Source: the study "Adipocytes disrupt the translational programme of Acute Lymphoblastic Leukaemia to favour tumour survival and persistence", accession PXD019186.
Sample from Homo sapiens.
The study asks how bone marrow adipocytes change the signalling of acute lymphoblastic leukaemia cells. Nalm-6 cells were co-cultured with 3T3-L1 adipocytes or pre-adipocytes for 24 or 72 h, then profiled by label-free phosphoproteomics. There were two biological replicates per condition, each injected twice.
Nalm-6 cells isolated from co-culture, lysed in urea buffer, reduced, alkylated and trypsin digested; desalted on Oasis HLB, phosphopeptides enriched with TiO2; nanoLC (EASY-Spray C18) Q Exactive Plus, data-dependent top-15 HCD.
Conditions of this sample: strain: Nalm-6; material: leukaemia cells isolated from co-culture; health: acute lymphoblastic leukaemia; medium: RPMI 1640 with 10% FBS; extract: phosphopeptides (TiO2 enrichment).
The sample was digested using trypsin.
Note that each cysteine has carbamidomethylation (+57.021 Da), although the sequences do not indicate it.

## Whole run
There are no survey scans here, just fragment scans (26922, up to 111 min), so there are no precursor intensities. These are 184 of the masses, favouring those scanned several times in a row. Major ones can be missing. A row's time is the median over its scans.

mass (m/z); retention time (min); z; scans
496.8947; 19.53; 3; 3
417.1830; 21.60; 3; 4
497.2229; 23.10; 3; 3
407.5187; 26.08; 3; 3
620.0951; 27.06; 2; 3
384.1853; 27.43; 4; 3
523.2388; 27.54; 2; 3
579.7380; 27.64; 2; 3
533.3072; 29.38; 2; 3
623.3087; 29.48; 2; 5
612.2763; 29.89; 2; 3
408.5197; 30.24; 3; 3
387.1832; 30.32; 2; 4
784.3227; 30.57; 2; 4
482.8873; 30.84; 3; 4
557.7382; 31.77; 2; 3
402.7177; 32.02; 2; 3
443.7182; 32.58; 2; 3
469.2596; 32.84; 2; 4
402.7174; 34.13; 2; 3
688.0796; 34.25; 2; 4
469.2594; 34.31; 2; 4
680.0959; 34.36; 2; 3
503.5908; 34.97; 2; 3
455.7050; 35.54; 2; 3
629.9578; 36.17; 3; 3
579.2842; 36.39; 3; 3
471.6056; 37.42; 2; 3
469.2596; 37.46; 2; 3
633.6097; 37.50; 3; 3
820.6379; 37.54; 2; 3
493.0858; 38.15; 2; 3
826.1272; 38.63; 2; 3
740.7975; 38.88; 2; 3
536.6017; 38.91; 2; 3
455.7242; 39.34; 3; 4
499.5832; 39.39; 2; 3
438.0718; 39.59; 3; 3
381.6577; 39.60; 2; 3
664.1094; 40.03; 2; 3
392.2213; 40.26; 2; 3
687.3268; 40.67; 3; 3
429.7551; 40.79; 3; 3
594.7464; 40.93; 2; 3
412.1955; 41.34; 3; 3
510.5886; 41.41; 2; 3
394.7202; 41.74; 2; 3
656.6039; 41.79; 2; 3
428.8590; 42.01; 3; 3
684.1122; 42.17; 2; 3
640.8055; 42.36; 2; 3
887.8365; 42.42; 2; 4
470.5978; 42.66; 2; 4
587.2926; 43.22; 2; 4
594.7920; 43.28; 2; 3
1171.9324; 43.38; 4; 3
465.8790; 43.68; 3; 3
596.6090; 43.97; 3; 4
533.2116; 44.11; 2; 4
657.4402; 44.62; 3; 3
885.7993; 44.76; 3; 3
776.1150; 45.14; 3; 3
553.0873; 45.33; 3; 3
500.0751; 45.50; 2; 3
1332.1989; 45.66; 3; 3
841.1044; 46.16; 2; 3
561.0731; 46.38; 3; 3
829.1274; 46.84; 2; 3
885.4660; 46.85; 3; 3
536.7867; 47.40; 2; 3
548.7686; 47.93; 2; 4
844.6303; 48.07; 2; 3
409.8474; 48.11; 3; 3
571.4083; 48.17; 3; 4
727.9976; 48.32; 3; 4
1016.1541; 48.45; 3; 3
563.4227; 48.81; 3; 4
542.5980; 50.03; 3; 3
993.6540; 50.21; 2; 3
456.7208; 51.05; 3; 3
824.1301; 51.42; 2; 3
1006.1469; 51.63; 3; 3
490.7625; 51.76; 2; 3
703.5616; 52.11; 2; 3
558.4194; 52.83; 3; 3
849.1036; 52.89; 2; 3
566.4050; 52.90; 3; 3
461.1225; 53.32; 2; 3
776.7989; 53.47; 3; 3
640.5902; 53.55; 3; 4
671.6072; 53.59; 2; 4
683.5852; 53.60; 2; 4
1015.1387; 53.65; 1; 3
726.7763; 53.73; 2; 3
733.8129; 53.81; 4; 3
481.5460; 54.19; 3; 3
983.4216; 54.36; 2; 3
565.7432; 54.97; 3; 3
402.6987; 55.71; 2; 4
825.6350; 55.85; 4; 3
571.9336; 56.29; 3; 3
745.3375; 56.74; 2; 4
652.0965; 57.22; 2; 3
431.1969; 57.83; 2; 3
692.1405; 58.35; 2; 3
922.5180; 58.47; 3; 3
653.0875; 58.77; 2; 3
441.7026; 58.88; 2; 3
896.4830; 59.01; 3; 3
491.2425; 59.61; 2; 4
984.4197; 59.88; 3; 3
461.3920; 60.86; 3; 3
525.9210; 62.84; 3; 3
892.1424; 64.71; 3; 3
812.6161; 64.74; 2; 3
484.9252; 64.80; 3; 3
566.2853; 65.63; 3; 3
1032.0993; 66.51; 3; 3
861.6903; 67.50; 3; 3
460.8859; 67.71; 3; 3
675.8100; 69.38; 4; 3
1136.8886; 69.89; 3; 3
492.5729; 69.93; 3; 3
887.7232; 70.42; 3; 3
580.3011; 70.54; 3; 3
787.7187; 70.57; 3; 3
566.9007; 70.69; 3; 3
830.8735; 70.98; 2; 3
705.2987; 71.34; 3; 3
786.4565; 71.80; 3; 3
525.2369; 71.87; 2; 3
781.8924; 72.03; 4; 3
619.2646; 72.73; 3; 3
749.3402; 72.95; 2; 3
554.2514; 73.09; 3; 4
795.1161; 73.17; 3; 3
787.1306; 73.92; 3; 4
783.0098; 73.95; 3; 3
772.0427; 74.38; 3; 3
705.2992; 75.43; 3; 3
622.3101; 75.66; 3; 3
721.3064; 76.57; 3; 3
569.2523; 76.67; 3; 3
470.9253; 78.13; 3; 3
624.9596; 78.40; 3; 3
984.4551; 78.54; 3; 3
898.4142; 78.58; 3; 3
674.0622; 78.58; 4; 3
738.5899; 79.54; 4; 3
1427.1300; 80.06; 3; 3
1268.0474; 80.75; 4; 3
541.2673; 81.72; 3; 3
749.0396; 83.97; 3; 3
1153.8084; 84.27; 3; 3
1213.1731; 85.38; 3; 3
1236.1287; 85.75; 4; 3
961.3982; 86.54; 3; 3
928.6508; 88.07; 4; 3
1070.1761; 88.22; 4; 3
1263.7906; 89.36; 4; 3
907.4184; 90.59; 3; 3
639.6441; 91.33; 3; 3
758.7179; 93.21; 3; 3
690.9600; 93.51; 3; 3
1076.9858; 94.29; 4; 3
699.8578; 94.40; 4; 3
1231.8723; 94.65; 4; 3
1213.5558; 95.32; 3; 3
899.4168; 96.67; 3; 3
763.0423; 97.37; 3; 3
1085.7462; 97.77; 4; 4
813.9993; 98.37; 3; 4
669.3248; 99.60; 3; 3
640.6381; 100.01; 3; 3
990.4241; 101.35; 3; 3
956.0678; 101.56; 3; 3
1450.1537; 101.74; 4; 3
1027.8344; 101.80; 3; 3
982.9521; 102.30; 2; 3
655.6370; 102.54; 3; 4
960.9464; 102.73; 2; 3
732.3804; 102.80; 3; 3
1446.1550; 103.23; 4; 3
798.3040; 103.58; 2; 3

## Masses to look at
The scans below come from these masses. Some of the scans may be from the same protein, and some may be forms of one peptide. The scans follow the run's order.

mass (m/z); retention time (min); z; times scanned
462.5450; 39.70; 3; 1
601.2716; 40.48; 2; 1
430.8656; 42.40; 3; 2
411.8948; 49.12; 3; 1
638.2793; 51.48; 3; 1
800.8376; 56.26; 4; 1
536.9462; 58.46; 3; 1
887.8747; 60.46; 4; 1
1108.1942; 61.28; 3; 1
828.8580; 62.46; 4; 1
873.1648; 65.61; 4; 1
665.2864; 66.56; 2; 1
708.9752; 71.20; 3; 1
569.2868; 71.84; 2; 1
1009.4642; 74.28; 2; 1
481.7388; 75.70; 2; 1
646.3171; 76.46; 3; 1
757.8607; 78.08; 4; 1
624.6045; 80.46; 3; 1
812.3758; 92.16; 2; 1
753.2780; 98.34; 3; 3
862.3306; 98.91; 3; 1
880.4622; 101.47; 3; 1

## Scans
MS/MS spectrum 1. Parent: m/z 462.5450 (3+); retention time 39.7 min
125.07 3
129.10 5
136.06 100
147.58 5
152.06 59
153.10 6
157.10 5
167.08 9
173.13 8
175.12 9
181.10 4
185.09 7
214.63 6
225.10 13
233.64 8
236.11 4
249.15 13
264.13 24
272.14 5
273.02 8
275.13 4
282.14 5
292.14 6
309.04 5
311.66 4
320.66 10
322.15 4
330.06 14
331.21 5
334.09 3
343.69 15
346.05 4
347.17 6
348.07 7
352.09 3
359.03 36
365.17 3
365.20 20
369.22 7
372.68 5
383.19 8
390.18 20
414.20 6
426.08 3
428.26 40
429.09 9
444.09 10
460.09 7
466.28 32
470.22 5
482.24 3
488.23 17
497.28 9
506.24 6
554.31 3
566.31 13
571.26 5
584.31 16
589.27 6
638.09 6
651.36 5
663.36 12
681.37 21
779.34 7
Fragment matches:
175.12,y_1
331.21,y_3
428.26,y_4
214.63,y_4++
779.34,y_7
390.18,y_7++
225.10,b_2
322.15,b_3
506.24,b_5
497.28,y_5-H3PO4
249.15,y_5-H3PO4++
584.31,y_6-H3PO4
681.37,y_7-H3PO4
488.23,b_5-H2O
589.27,b_6-H2O
264.13,int SPP-H2O
282.14,int SPP
352.09,int PSS[+79.9663]
383.19,int PPST
Best candidate: HSPPSTPSS[+79.9663]PGVR
Est. probability: 98%
Protein: CapZ-interacting protein (RCSD1, Q6JBY9)

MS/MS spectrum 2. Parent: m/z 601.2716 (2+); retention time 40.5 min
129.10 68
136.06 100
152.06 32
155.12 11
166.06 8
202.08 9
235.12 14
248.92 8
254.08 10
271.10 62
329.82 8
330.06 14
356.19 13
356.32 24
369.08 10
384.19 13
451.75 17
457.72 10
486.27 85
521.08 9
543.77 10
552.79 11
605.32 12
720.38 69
Fragment matches:
486.27,y_6
720.38,y_8
202.08,b_2
369.08,b_3
129.10,y_1-H2O
451.75,y_10-H3PO4++
271.10,b_3-H3PO4
384.19,b_4-H3PO4
235.12,int PH
Best candidate: SNS[+79.9663]LPHPAGGGK
Est. probability: 90%
Protein: Dystrophia myotonica WD repeat-containing protein (DMWD, Q09019)

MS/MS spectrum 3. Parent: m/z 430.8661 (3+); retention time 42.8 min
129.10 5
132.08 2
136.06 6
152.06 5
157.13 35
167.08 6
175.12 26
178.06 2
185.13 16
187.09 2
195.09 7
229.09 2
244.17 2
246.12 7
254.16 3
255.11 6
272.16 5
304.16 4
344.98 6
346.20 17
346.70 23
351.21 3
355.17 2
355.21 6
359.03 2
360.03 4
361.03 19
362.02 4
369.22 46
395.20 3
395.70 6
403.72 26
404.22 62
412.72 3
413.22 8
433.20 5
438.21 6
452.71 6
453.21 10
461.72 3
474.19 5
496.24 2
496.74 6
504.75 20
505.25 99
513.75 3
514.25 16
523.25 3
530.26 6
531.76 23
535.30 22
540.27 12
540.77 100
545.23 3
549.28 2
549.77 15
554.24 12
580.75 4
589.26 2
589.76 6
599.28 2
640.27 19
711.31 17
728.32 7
Fragment matches:
175.12,y_1
369.22,y_3
452.71,y_7++
589.26,y_10++
185.13,b_2
272.16,b_3
254.16,y_2-H2O
351.21,y_3-H2O
535.30,y_5-H3PO4
346.20,y_6-H3PO4++
403.72,y_7-H3PO4++
504.75,y_9-H3PO4++
540.27,y_10-H3PO4++
157.13,a_2
244.17,a_3
474.19,int SDDR
Best candidate: LASDDRPS[+79.9663]PPR
Est. probability: 99%
Protein: Isoform 5 of RNA-binding protein 10 (RBM10, P98175-5) (or a close relative)

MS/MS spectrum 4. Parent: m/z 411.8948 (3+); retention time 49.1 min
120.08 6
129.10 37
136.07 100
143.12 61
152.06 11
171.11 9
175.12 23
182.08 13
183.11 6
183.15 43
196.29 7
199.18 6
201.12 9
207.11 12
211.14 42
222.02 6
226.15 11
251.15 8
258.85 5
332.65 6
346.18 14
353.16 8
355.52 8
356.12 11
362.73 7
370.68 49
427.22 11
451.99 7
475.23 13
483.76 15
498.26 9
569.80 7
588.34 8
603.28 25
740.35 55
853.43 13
Fragment matches:
175.12,y_1
346.18,y_3
475.23,y_4
603.28,y_5
740.35,y_6
370.68,y_6++
853.43,y_7
427.22,y_7++
483.76,y_8++
171.11,b_2
143.12,a_2
183.15,int PL-CO
211.14,int PL
251.15,int IH
Best candidate: AVPLIHQEGNR
Est. probability: 99%
Protein: AH receptor-interacting protein (AIP, O00170)

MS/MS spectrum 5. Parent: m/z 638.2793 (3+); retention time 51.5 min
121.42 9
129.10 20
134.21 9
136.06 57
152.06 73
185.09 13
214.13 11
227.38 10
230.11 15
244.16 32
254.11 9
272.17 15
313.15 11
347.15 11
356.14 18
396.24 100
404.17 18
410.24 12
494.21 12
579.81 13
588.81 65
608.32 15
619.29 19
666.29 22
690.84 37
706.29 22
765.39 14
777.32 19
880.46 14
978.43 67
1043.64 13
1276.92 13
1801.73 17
Fragment matches:
244.16,y_2
666.29,y_6
978.43,y_9
214.13,b_2
494.21,b_4
706.29,b_6
404.17,b_7++
129.10,y_1-H2O
777.32,y_7-NH3
880.46,y_9-H3PO4
396.24,b_4-H3PO4
608.32,b_6-H3PO4
185.09,int PS
230.11,int TQ
313.15,int QPS
Best candidate: RGS[+79.9663]LPDTQPSQGPST[+79.9663]PK
Est. probability: 45%
Other possibilities: RGS[+79.9663]LPDTQPSQGPS[+79.9663]TPK [40%]
Too few site-determining ions to place the modification firmly.
Protein: Kinesin-like protein KIF18B (KIF18B, Q86Y91)

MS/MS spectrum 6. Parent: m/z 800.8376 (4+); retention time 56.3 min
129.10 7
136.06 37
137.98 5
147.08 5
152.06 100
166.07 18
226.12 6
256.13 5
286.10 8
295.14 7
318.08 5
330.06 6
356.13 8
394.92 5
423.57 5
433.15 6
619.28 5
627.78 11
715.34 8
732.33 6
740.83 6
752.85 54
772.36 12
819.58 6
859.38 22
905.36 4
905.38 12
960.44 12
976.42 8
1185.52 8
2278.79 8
Fragment matches:
715.34,y_6
772.36,y_7
859.38,y_8
960.44,y_9
433.15,b_4
627.78,y_12-H3PO4++
740.83,y_14-H3PO4++
286.10,b_3-H2O
147.08,a_2
Best candidate: SSEEVDGQHPAQEEVPES[+79.9663]PQTSGPEAENR
Est. probability: 85%
Protein: CapZ-interacting protein (RCSD1, Q6JBY9)

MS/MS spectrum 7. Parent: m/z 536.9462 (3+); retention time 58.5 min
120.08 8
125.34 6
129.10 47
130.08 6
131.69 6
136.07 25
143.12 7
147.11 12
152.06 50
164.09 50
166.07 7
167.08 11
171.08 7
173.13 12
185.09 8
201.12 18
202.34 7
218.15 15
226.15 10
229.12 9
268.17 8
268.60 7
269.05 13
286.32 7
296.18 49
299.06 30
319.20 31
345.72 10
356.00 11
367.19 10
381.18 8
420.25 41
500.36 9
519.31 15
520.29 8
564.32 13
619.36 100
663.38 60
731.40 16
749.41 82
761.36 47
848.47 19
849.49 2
Fragment matches:
147.11,y_1
218.15,y_2
319.20,y_3
420.25,y_4
519.31,y_5
749.41,y_7
848.47,y_8
269.05,b_2
761.36,b_7
381.18,b_7++
129.10,y_1-H2O
201.12,y_2-NH3
731.40,y_7-H2O
171.08,b_2-H3PO4
564.32,b_6-H3PO4
663.38,b_7-H3PO4
226.15,int PK
229.12,int VE
268.17,int PAV
Best candidate: TS[+79.9663]PKPAVVETVTTAK
Est. probability: 90%
Other possibilities: T[+79.9663]SPKPAVVETVTTAK [10%]
Too few site-determining ions to place the modification firmly.
Protein: Methionine--tRNA ligase, cytoplasmic (MARS1, P56192)

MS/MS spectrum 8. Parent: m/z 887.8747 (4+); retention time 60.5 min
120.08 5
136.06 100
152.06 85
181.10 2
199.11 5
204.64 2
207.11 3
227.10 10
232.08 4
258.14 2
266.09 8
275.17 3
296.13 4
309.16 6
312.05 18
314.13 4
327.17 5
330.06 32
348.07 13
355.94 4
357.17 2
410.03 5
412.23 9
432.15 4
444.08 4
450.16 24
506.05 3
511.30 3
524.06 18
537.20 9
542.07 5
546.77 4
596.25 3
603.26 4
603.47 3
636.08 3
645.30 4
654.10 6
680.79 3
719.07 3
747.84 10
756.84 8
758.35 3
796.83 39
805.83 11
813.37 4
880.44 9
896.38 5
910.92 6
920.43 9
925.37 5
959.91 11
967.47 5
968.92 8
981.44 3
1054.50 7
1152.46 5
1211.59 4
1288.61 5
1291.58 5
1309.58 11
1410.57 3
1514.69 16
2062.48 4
Fragment matches:
275.17,y_2
412.23,y_3
511.30,y_4
1152.46,y_10
925.37,b_8
805.83,b_14++
968.92,b_17++
258.14,y_2-NH3
880.44,y_8-H3PO4
967.47,y_9-H3PO4
1054.50,y_10-H3PO4
1288.61,y_12-H3PO4
1514.69,y_14-H3PO4
546.77,b_10-H3PO4++
680.79,b_12-H2O++
756.84,b_14-H3PO4++
796.83,b_14-H2O++
896.38,b_16-NH3++
959.91,b_17-H2O++
296.13,int PES-H2O
309.16,int PTQ-H2O
314.13,int PES
327.17,int PTQ
120.08,imm(F)
Best candidate: RTNS[+79.9663]DSALHQSTMTPTQPESFSSGS[+79.9663]QDVHQK
Est. probability: 15%
Other possibilities: RTNSDS[+79.9663]ALHQSTMTPTQPESFSSGS[+79.9663]QDVHQK [15%]; RTNS[+79.9663]DSALHQSTMTPTQPESFSS[+79.9663]GSQDVHQK [15%]; RTNSDS[+79.9663]ALHQSTMTPTQPESFSS[+79.9663]GSQDVHQK [15%]
Too few site-determining ions to place the modification firmly.
Protein: CREB-regulated transcription coactivator 1 (CRTC1, Q6UUV9), if the peptide is right

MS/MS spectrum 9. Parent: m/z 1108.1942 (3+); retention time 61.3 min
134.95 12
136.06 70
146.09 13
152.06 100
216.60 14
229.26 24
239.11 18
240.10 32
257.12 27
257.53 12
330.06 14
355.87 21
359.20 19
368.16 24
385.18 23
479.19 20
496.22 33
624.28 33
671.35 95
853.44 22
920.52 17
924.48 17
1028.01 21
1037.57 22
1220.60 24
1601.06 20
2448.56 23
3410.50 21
Fragment matches:
359.20,y_3
671.35,y_6
257.12,b_2
385.18,b_3
853.44,y_8-H3PO4
924.48,y_9-H3PO4
1037.57,y_10-H3PO4
239.11,b_2-H2O
240.10,b_2-NH3
368.16,b_3-NH3
496.22,b_4-NH3
624.28,b_5-NH3
Best candidate: QQQQQQQQQQQQQQHSAVLALS[+79.9663]PSQSPR
Est. probability: 90%
Protein: Histone-lysine N-methyltransferase 2D (KMT2D, O14686)

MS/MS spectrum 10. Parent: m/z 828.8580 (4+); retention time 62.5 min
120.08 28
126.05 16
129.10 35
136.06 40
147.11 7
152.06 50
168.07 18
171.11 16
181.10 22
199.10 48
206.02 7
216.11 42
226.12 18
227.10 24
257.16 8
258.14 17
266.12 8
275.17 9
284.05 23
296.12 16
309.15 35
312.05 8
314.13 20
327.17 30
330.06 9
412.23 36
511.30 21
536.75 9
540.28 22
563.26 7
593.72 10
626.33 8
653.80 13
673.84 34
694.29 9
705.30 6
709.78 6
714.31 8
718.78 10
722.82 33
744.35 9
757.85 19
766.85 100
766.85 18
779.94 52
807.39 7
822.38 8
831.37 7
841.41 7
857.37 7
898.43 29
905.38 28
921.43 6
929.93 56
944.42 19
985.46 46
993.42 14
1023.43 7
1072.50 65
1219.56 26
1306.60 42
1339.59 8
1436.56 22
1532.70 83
Fragment matches:
147.11,y_1
275.17,y_2
412.23,y_3
511.30,y_4
626.33,y_5
841.41,y_7
898.43,y_8
985.46,y_9
1072.50,y_10
536.75,y_10++
1219.56,y_11
1306.60,y_12
653.80,y_12++
1532.70,y_14
766.85,y_14++
929.93,y_17++
129.10,y_1-H2O
257.16,y_2-H2O
258.14,y_2-NH3
757.85,y_14-H2O++
822.38,y_15-NH3++
921.43,y_17-NH3++
1436.56,b_13-H2O
718.78,b_13-H2O++
296.12,int PES-H2O
309.15,int PTQ-H2O
314.13,int PES
327.17,int PTQ
120.08,imm(F)
Best candidate: TNS[+79.9663]DSALHQSTMTPTQPESFSSGSQDVHQK
Est. probability: 30%
Other possibilities: TNSDS[+79.9663]ALHQSTMTPTQPESFSSGSQDVHQK [15%]; TNSDSALHQS[+79.9663]TMTPTQPESFSSGSQDVHQK [15%]; TNSDSALHQSTMT[+79.9663]PTQPESFSSGSQDVHQK [10%]
Too few site-determining ions to place the modification firmly.
Protein: CREB-regulated transcription coactivator 1 (CRTC1, Q6UUV9), if the peptide is right

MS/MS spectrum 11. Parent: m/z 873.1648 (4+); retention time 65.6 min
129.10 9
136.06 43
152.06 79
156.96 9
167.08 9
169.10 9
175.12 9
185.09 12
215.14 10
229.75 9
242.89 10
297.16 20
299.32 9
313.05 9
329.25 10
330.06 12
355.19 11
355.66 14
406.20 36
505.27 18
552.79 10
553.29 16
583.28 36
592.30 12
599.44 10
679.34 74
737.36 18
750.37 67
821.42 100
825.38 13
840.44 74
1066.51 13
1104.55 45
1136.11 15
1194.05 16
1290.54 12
Fragment matches:
175.12,y_1
406.20,y_4
505.27,y_5
592.30,y_6
679.34,y_7
750.37,y_8
821.42,y_9
1104.55,y_12
552.79,y_12++
583.28,b_6
167.08,int PS-H2O
169.10,int PA
185.09,int PS
297.16,int QPA
355.19,int PSVA
Best candidate: TGQPAQPAPSAQQPPRPPAS[+79.9663]PDEPSVAASSVGSSR
Est. probability: 65%
Other possibilities: TGQPAQPAPS[+79.9663]AQQPPRPPASPDEPSVAASSVGSSR [25%]
Too few site-determining ions to place the modification firmly.
Protein: Microtubule cross-linking factor 2 (MTCL2, O94964)

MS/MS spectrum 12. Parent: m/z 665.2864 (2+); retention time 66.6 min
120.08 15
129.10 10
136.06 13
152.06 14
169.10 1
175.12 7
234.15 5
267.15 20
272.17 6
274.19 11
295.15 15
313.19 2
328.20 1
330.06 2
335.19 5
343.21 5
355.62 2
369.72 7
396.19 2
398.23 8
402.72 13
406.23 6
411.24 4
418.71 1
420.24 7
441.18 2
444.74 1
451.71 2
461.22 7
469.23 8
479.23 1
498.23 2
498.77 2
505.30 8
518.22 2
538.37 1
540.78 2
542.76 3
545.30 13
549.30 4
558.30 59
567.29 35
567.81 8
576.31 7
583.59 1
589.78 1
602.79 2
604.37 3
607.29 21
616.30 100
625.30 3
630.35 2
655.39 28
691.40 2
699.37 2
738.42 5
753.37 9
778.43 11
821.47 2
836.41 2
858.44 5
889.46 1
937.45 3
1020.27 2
Fragment matches:
175.12,y_1
274.19,y_2
441.18,y_3
753.37,y_6
518.22,y_8++
295.15,b_2
396.19,b_3
343.21,y_3-H3PO4
655.39,y_6-H3PO4
328.20,y_6-H3PO4++
836.41,y_7-H3PO4
418.71,y_7-H3PO4++
937.45,y_8-H3PO4
469.23,y_8-H3PO4++
542.76,y_9-H3PO4++
479.23,b_4-H3PO4
267.15,a_2
616.30,prec-H3PO4++
313.19,int PSK
120.08,imm(F)
Best candidate: FFTT[+79.9663]PSKS[+79.9663]VR
Est. probability: 95%
Protein: Ribosomal L1 domain-containing protein 1 (RSL1D1, O76021)

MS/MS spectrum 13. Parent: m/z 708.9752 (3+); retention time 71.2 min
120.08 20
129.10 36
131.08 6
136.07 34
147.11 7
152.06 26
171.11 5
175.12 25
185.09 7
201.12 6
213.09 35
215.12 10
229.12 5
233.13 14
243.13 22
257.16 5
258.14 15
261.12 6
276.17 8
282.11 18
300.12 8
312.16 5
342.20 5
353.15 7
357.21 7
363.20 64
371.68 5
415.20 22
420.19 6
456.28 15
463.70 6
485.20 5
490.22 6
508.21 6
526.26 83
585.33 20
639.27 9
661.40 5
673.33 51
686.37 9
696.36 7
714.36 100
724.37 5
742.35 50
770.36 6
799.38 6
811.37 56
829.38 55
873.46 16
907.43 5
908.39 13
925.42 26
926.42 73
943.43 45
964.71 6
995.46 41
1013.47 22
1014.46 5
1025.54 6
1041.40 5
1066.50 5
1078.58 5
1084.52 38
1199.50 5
Fragment matches:
175.12,y_1
276.17,y_2
363.20,y_3
526.26,y_4
673.33,y_5
1041.40,y_8
357.21,b_3
456.28,b_4
585.33,b_5
714.36,b_6
1013.47,b_9
1084.52,b_10
742.35,y_6-H3PO4
371.68,y_6-H3PO4++
829.38,y_7-H3PO4
415.20,y_7-H3PO4++
943.43,y_8-H3PO4
1014.46,y_9-H3PO4
696.36,b_6-H2O
995.46,b_9-H2O
1066.50,b_10-H2O
686.37,a_6
185.09,int PD-CO
201.12,int LD-CO
213.09,int PD
229.12,int LD
282.11,int PDS-H2O
300.12,int PDS
485.20,int PDSAN
120.08,imm(F)
136.07,imm(Y)
Best candidate: KLDVEEPDSANSS[+79.9663]FYSTR
Est. probability: 98%
Protein: Nuclear mitotic apparatus protein 1 (NUMA1, Q14980)

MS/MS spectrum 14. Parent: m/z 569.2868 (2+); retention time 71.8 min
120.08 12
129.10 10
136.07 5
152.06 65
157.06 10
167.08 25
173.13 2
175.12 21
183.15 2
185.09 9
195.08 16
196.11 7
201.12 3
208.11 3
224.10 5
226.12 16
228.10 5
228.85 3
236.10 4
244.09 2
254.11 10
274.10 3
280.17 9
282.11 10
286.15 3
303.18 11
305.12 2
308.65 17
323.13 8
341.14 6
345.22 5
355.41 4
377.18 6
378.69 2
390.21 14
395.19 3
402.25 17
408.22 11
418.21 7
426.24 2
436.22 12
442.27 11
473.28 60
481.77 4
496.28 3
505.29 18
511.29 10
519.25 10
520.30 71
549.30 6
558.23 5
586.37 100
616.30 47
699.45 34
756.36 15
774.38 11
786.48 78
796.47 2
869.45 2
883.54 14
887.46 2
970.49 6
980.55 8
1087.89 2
Fragment matches:
175.12,y_1
303.18,y_2
402.25,y_3
473.28,y_4
586.37,y_5
699.45,y_6
786.48,y_7
883.54,y_8
442.27,y_8++
286.15,y_2-NH3
254.11,b_3-H3PO4
341.14,b_4-H3PO4
520.30,prec-H3PO4++
167.08,int PS-H2O
173.13,int SI-CO
185.09,int PS
201.12,int SI
Best candidate: SS[+79.9663]PSILAVQR
Est. probability: 70%
Other possibilities: S[+79.9663]SPSILAVQR [30%]
Too few site-determining ions to place the modification firmly.
Protein: Chromodomain-helicase-DNA-binding protein 1 (CHD1, O14646)

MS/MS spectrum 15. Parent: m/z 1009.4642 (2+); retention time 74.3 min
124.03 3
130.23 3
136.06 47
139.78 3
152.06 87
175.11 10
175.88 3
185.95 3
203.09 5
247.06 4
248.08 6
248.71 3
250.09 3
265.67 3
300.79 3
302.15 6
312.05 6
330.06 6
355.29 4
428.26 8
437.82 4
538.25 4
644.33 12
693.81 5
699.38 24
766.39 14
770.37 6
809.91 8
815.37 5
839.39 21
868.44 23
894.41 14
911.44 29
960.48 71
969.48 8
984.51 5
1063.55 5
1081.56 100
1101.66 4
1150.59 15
Fragment matches:
428.26,y_4
699.38,y_7
984.51,y_10
1081.56,y_11
815.37,y_15++
203.09,b_2
302.15,b_3
770.37,b_7
1063.55,y_11-H2O
1150.59,y_12-H3PO4
644.33,y_13-H3PO4++
766.39,y_15-H3PO4++
809.91,y_16-H3PO4++
839.39,b_8-H3PO4
960.48,prec-H3PO4++
Best candidate: AMVSPFHS[+79.9663]PPSTPSSPGVR
Est. probability: 99%
Protein: CapZ-interacting protein (RCSD1, Q6JBY9)

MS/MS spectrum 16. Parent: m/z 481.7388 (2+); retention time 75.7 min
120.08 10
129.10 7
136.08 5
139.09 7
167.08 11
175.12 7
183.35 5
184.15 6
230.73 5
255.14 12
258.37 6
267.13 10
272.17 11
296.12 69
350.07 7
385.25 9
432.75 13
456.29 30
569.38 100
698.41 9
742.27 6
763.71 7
Fragment matches:
175.12,y_1
272.17,y_2
385.25,y_3
456.29,y_4
569.38,y_5
255.14,y_2-NH3
167.08,b_2-H3PO4
296.12,b_3-H3PO4
432.75,prec-H3PO4++
Best candidate: S[+79.9663]PELALPR
Est. probability: 99%
Protein: Proteasome subunit beta type-8 (PSMB8, P28062)

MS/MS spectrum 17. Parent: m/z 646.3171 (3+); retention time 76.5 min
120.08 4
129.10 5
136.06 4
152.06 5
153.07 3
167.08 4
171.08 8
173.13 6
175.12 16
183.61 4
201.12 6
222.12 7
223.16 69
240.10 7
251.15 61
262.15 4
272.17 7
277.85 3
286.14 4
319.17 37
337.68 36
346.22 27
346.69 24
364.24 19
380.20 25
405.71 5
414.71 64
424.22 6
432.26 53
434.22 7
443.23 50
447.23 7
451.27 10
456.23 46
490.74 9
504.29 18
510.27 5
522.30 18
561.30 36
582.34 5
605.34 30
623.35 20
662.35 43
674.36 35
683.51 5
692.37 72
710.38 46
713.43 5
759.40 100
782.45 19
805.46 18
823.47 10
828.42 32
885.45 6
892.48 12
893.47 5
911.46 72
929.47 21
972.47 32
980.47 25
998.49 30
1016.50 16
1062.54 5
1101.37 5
Fragment matches:
175.12,y_1
262.15,y_2
319.17,y_3
432.26,y_4
561.30,y_5
662.35,y_6
759.40,y_7
380.20,y_7++
251.15,b_2
364.24,b_3
451.27,b_4
522.30,b_5
623.35,b_6
710.38,b_7
823.47,b_8
828.42,y_8-H3PO4
414.71,y_8-H3PO4++
929.47,y_9-H3PO4
1016.50,y_10-H3PO4
346.22,b_3-H2O
504.29,b_5-H2O
605.34,b_6-H2O
692.37,b_7-H2O
346.69,b_7-H2O++
805.46,b_8-H2O
892.48,b_9-H2O
223.16,a_2
173.13,int IS-CO
201.12,int IS
Best candidate: HIISATSLSTS[+79.9663]PTELGSR
Est. probability: 98%
Protein: Protein PRRC2B (PRRC2B, Q5JSZ5)

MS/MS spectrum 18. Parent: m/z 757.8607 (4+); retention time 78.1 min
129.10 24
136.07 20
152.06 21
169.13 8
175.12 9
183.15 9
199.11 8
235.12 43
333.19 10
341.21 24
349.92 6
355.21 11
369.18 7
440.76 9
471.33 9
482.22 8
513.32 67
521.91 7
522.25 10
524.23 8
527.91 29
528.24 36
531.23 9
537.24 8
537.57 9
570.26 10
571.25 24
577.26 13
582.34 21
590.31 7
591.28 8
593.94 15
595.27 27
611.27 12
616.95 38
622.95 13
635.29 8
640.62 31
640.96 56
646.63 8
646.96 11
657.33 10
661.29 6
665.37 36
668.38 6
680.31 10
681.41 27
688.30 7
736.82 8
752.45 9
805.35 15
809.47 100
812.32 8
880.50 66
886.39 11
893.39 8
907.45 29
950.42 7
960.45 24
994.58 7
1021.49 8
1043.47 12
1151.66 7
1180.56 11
Fragment matches:
175.12,y_1
513.32,y_5
680.31,y_6
907.45,y_9
235.12,b_2
960.45,b_9
688.30,b_12++
736.82,b_13++
805.35,b_14++
537.24,b_14+++
570.26,b_15+++
593.94,b_16+++
622.95,b_17+++
646.63,b_18+++
582.34,y_6-H3PO4
681.41,y_7-H3PO4
341.21,y_7-H3PO4++
752.45,y_8-H3PO4
809.47,y_9-H3PO4
880.50,y_10-H3PO4
440.76,y_10-H3PO4++
1151.66,y_13-H3PO4
571.25,b_5-H2O
1180.56,b_11-H3PO4
537.57,b_14+++ 13C
646.96,b_18+++ 13C
Best candidate: HPPEQTNGVHT[+79.9663]PPHVASALAGAVS[+79.9663]PGALR
Est. probability: 90%
Other possibilities: HPPEQT[+79.9663]NGVHTPPHVASALAGAVS[+79.9663]PGALR [5%]
Too few site-determining ions to place the modification firmly.
Protein: F-box only protein 42 (FBXO42, Q6P3S6)

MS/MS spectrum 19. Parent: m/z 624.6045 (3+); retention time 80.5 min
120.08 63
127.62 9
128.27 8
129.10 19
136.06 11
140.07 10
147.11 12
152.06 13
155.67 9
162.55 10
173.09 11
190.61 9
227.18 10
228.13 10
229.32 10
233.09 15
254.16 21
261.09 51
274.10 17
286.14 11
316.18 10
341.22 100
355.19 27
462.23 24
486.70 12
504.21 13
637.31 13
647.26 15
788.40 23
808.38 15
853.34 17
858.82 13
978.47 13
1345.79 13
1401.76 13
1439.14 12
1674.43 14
Fragment matches:
147.11,y_1
341.22,y_3
853.34,y_7
261.09,b_2
129.10,y_1-H2O
504.21,y_9-H2O++
233.09,a_2
274.10,int GDT
286.14,int IGD
Best candidate: MEIGDTLSTAEESS[+79.9663]PPK
Est. probability: 60%
Other possibilities: MEIGDTLSTAEES[+79.9663]SPPK [25%]
Too few site-determining ions to place the modification firmly.
Protein: Histone-lysine N-methyltransferase SETD2 (SETD2, Q9BYW2)

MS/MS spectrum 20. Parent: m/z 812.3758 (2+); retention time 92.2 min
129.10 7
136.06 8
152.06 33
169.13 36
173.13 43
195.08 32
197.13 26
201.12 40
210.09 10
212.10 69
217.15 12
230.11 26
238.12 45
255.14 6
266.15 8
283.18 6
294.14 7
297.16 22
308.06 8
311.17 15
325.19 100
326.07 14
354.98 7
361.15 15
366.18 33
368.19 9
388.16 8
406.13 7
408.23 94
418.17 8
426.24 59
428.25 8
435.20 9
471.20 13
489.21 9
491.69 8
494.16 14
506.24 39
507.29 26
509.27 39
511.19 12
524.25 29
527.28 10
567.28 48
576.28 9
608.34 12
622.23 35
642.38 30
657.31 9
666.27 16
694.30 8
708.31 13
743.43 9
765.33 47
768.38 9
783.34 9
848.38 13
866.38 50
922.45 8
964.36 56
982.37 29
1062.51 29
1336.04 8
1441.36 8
Fragment matches:
217.15,y_2
642.38,y_6
743.43,y_7
326.07,b_3
494.16,b_5
622.23,b_6
982.37,b_9
428.25,y_4-H2O
308.06,b_3-H2O
524.25,b_6-H3PO4
783.34,b_8-H3PO4
964.36,b_9-H2O
Best candidate: ASS[+79.9663]PAQCVTPVQTVV
Est. probability: 75%
Other possibilities: AS[+79.9663]SPAQCVTPVQTVV [10%]
Too few site-determining ions to place the modification firmly.
Protein: Phosphatidylinositol-3,5-bisphosphate 3-phosphatase MTMR2 (MTMR2, Q13614)

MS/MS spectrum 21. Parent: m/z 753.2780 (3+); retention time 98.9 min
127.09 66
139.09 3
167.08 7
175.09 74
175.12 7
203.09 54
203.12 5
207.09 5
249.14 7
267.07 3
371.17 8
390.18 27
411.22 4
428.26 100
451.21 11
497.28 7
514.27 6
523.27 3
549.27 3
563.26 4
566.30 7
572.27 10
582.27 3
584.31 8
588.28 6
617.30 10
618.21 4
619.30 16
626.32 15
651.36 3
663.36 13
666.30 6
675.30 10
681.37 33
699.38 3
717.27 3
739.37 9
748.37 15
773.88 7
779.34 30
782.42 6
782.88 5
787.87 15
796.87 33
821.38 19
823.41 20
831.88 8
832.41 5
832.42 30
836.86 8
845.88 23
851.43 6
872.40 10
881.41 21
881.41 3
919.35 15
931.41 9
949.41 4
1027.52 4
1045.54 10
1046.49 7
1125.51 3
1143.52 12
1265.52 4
Compared with scan 1, the neutral mass is about 872.20 Da heavier. Recurring here: scan 1's y_4, y_7 and y_7++.
Fragment matches:
428.26,y_4
779.34,y_7
390.18,y_7++
203.09,b_2
497.28,y_5-H3PO4
249.14,y_5-H3PO4++
584.31,y_6-H3PO4
681.37,y_7-H3PO4
782.42,y_8-H3PO4
949.41,y_9-H3PO4
1046.49,y_10-H3PO4
1143.52,y_11-H3PO4
572.27,y_11-H3PO4++
371.17,b_4-H3PO4
919.35,b_8-H3PO4
175.09,a_2
267.07,int VS[+79.9663]
Best candidate: AMVS[+79.9663]PFHS[+79.9663]PPS[+79.9663]TPSS[+79.9663]PGVR
Est. probability: 85%
Other possibilities: AMVS[+79.9663]PFHS[+79.9663]PPST[+79.9663]PSS[+79.9663]PGVR [5%]
Too few site-determining ions to place the modification firmly.
Protein: CapZ-interacting protein (RCSD1, Q6JBY9)

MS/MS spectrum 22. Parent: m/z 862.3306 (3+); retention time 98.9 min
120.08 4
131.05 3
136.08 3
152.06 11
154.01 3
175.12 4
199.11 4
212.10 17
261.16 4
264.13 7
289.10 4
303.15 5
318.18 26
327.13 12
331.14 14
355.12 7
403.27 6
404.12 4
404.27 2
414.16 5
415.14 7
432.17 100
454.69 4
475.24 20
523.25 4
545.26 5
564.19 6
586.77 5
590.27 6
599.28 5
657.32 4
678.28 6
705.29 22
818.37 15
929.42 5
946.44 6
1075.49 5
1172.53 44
Fragment matches:
175.12,y_1
475.24,y_3
590.27,y_4
705.29,y_5
818.37,y_6
946.44,y_7
1075.49,y_8
1172.53,y_9
586.77,y_9++
929.42,y_7-NH3
331.14,b_3-H3PO4
120.08,imm(F)
136.08,imm(Y)
Best candidate: NS[+79.9663]FYMGTCQDEPEQLDDWNR
Est. probability: 55%
Other possibilities: NSFYMGT[+79.9663]CQDEPEQLDDWNR [20%]; NSFY[+79.9663]MGTCQDEPEQLDDWNR [15%]
Too few site-determining ions to place the modification firmly.
Protein: Nuclear mitotic apparatus protein 1 (NUMA1, Q14980)

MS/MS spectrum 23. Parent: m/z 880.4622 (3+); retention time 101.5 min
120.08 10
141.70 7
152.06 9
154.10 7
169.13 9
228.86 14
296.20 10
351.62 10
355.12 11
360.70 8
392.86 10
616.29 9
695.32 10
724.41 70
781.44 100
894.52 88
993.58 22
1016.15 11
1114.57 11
Fragment matches:
724.41,y_7
781.44,y_8
894.52,y_9
993.58,y_10
360.70,b_8-H3PO4++
296.20,int PVV
Best candidate: AT[+79.9663]PTKAPAPVVLGS[+79.9663]PVVLGPPVGQAR
Est. probability: 45%
Other possibilities: ATPT[+79.9663]KAPAPVVLGS[+79.9663]PVVLGPPVGQAR [10%]; AT[+79.9663]PT[+79.9663]KAPAPVVLGSPVVLGPPVGQAR [5%]
Too few site-determining ions to place the modification firmly.
Protein: Zinc finger protein 574 (ZNF574, Q6ZN55), if the peptide is right

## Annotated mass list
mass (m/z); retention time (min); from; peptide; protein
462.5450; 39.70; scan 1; HSPPSTPSS[+79.9663]PGVR; RCSD1
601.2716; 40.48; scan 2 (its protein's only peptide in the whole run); SNS[+79.9663]LPHPAGGGK; DMWD (rests on one peptide)
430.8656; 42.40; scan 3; LASDDRPS[+79.9663]PPR; RBM10 (or a close relative)
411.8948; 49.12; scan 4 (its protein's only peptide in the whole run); AVPLIHQEGNR; AIP (rests on one peptide)
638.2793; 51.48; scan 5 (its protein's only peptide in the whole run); RGS[+79.9663]LPDTQPSQGPST[+79.9663]PK (site uncertain); KIF18B (rests on one peptide)
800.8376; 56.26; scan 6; SSEEVDGQHPAQEEVPES[+79.9663]PQTSGPEAENR; RCSD1
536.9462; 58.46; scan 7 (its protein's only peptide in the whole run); TS[+79.9663]PKPAVVETVTTAK (site uncertain); MARS1 (rests on one peptide)
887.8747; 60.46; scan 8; RTNS[+79.9663]DSALHQSTMTPTQPESFSSGS[+79.9663]QDVHQK (only a guess); CRTC1, if the peptide is right
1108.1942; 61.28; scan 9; QQQQQQQQQQQQQQHSAVLALS[+79.9663]PSQSPR; KMT2D
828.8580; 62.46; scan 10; TNS[+79.9663]DSALHQSTMTPTQPESFSSGSQDVHQK (only a guess); CRTC1, if the peptide is right
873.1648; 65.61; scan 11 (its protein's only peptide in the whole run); TGQPAQPAPSAQQPPRPPAS[+79.9663]PDEPSVAASSVGSSR (site uncertain); MTCL2 (rests on one peptide)
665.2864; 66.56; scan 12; FFTT[+79.9663]PSKS[+79.9663]VR; RSL1D1
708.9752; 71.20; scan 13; KLDVEEPDSANSS[+79.9663]FYSTR; NUMA1
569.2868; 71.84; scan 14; SS[+79.9663]PSILAVQR (site uncertain); CHD1
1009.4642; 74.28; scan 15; AMVSPFHS[+79.9663]PPSTPSSPGVR; RCSD1
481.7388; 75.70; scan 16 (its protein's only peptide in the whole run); S[+79.9663]PELALPR; PSMB8 (rests on one peptide)
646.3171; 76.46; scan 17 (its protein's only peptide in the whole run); HIISATSLSTS[+79.9663]PTELGSR; PRRC2B (rests on one peptide)
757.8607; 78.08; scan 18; HPPEQTNGVHT[+79.9663]PPHVASALAGAVS[+79.9663]PGALR (site uncertain); FBXO42
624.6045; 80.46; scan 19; MEIGDTLSTAEESS[+79.9663]PPK (site uncertain); SETD2
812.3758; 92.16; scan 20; ASS[+79.9663]PAQCVTPVQTVV (site uncertain); MTMR2
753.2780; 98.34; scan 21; AMVS[+79.9663]PFHS[+79.9663]PPS[+79.9663]TPSS[+79.9663]PGVR (site uncertain); RCSD1
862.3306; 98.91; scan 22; NS[+79.9663]FYMGTCQDEPEQLDDWNR (site uncertain); NUMA1
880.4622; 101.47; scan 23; AT[+79.9663]PTKAPAPVVLGS[+79.9663]PVVLGPPVGQAR (only a guess); ZNF574, if the peptide is right

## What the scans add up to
- Scans 1, 6, 15 and 21: 3 peptides of CapZ-interacting protein (RCSD1, Q6JBY9). These scans cover residues 113-131 and 267-295 of its 416 residues.
- Scans 13 and 22: 2 peptides of Nuclear mitotic apparatus protein 1 (NUMA1, Q14980). These scans cover residues 1822-1839 and 1900-1919 of its 2115 residues.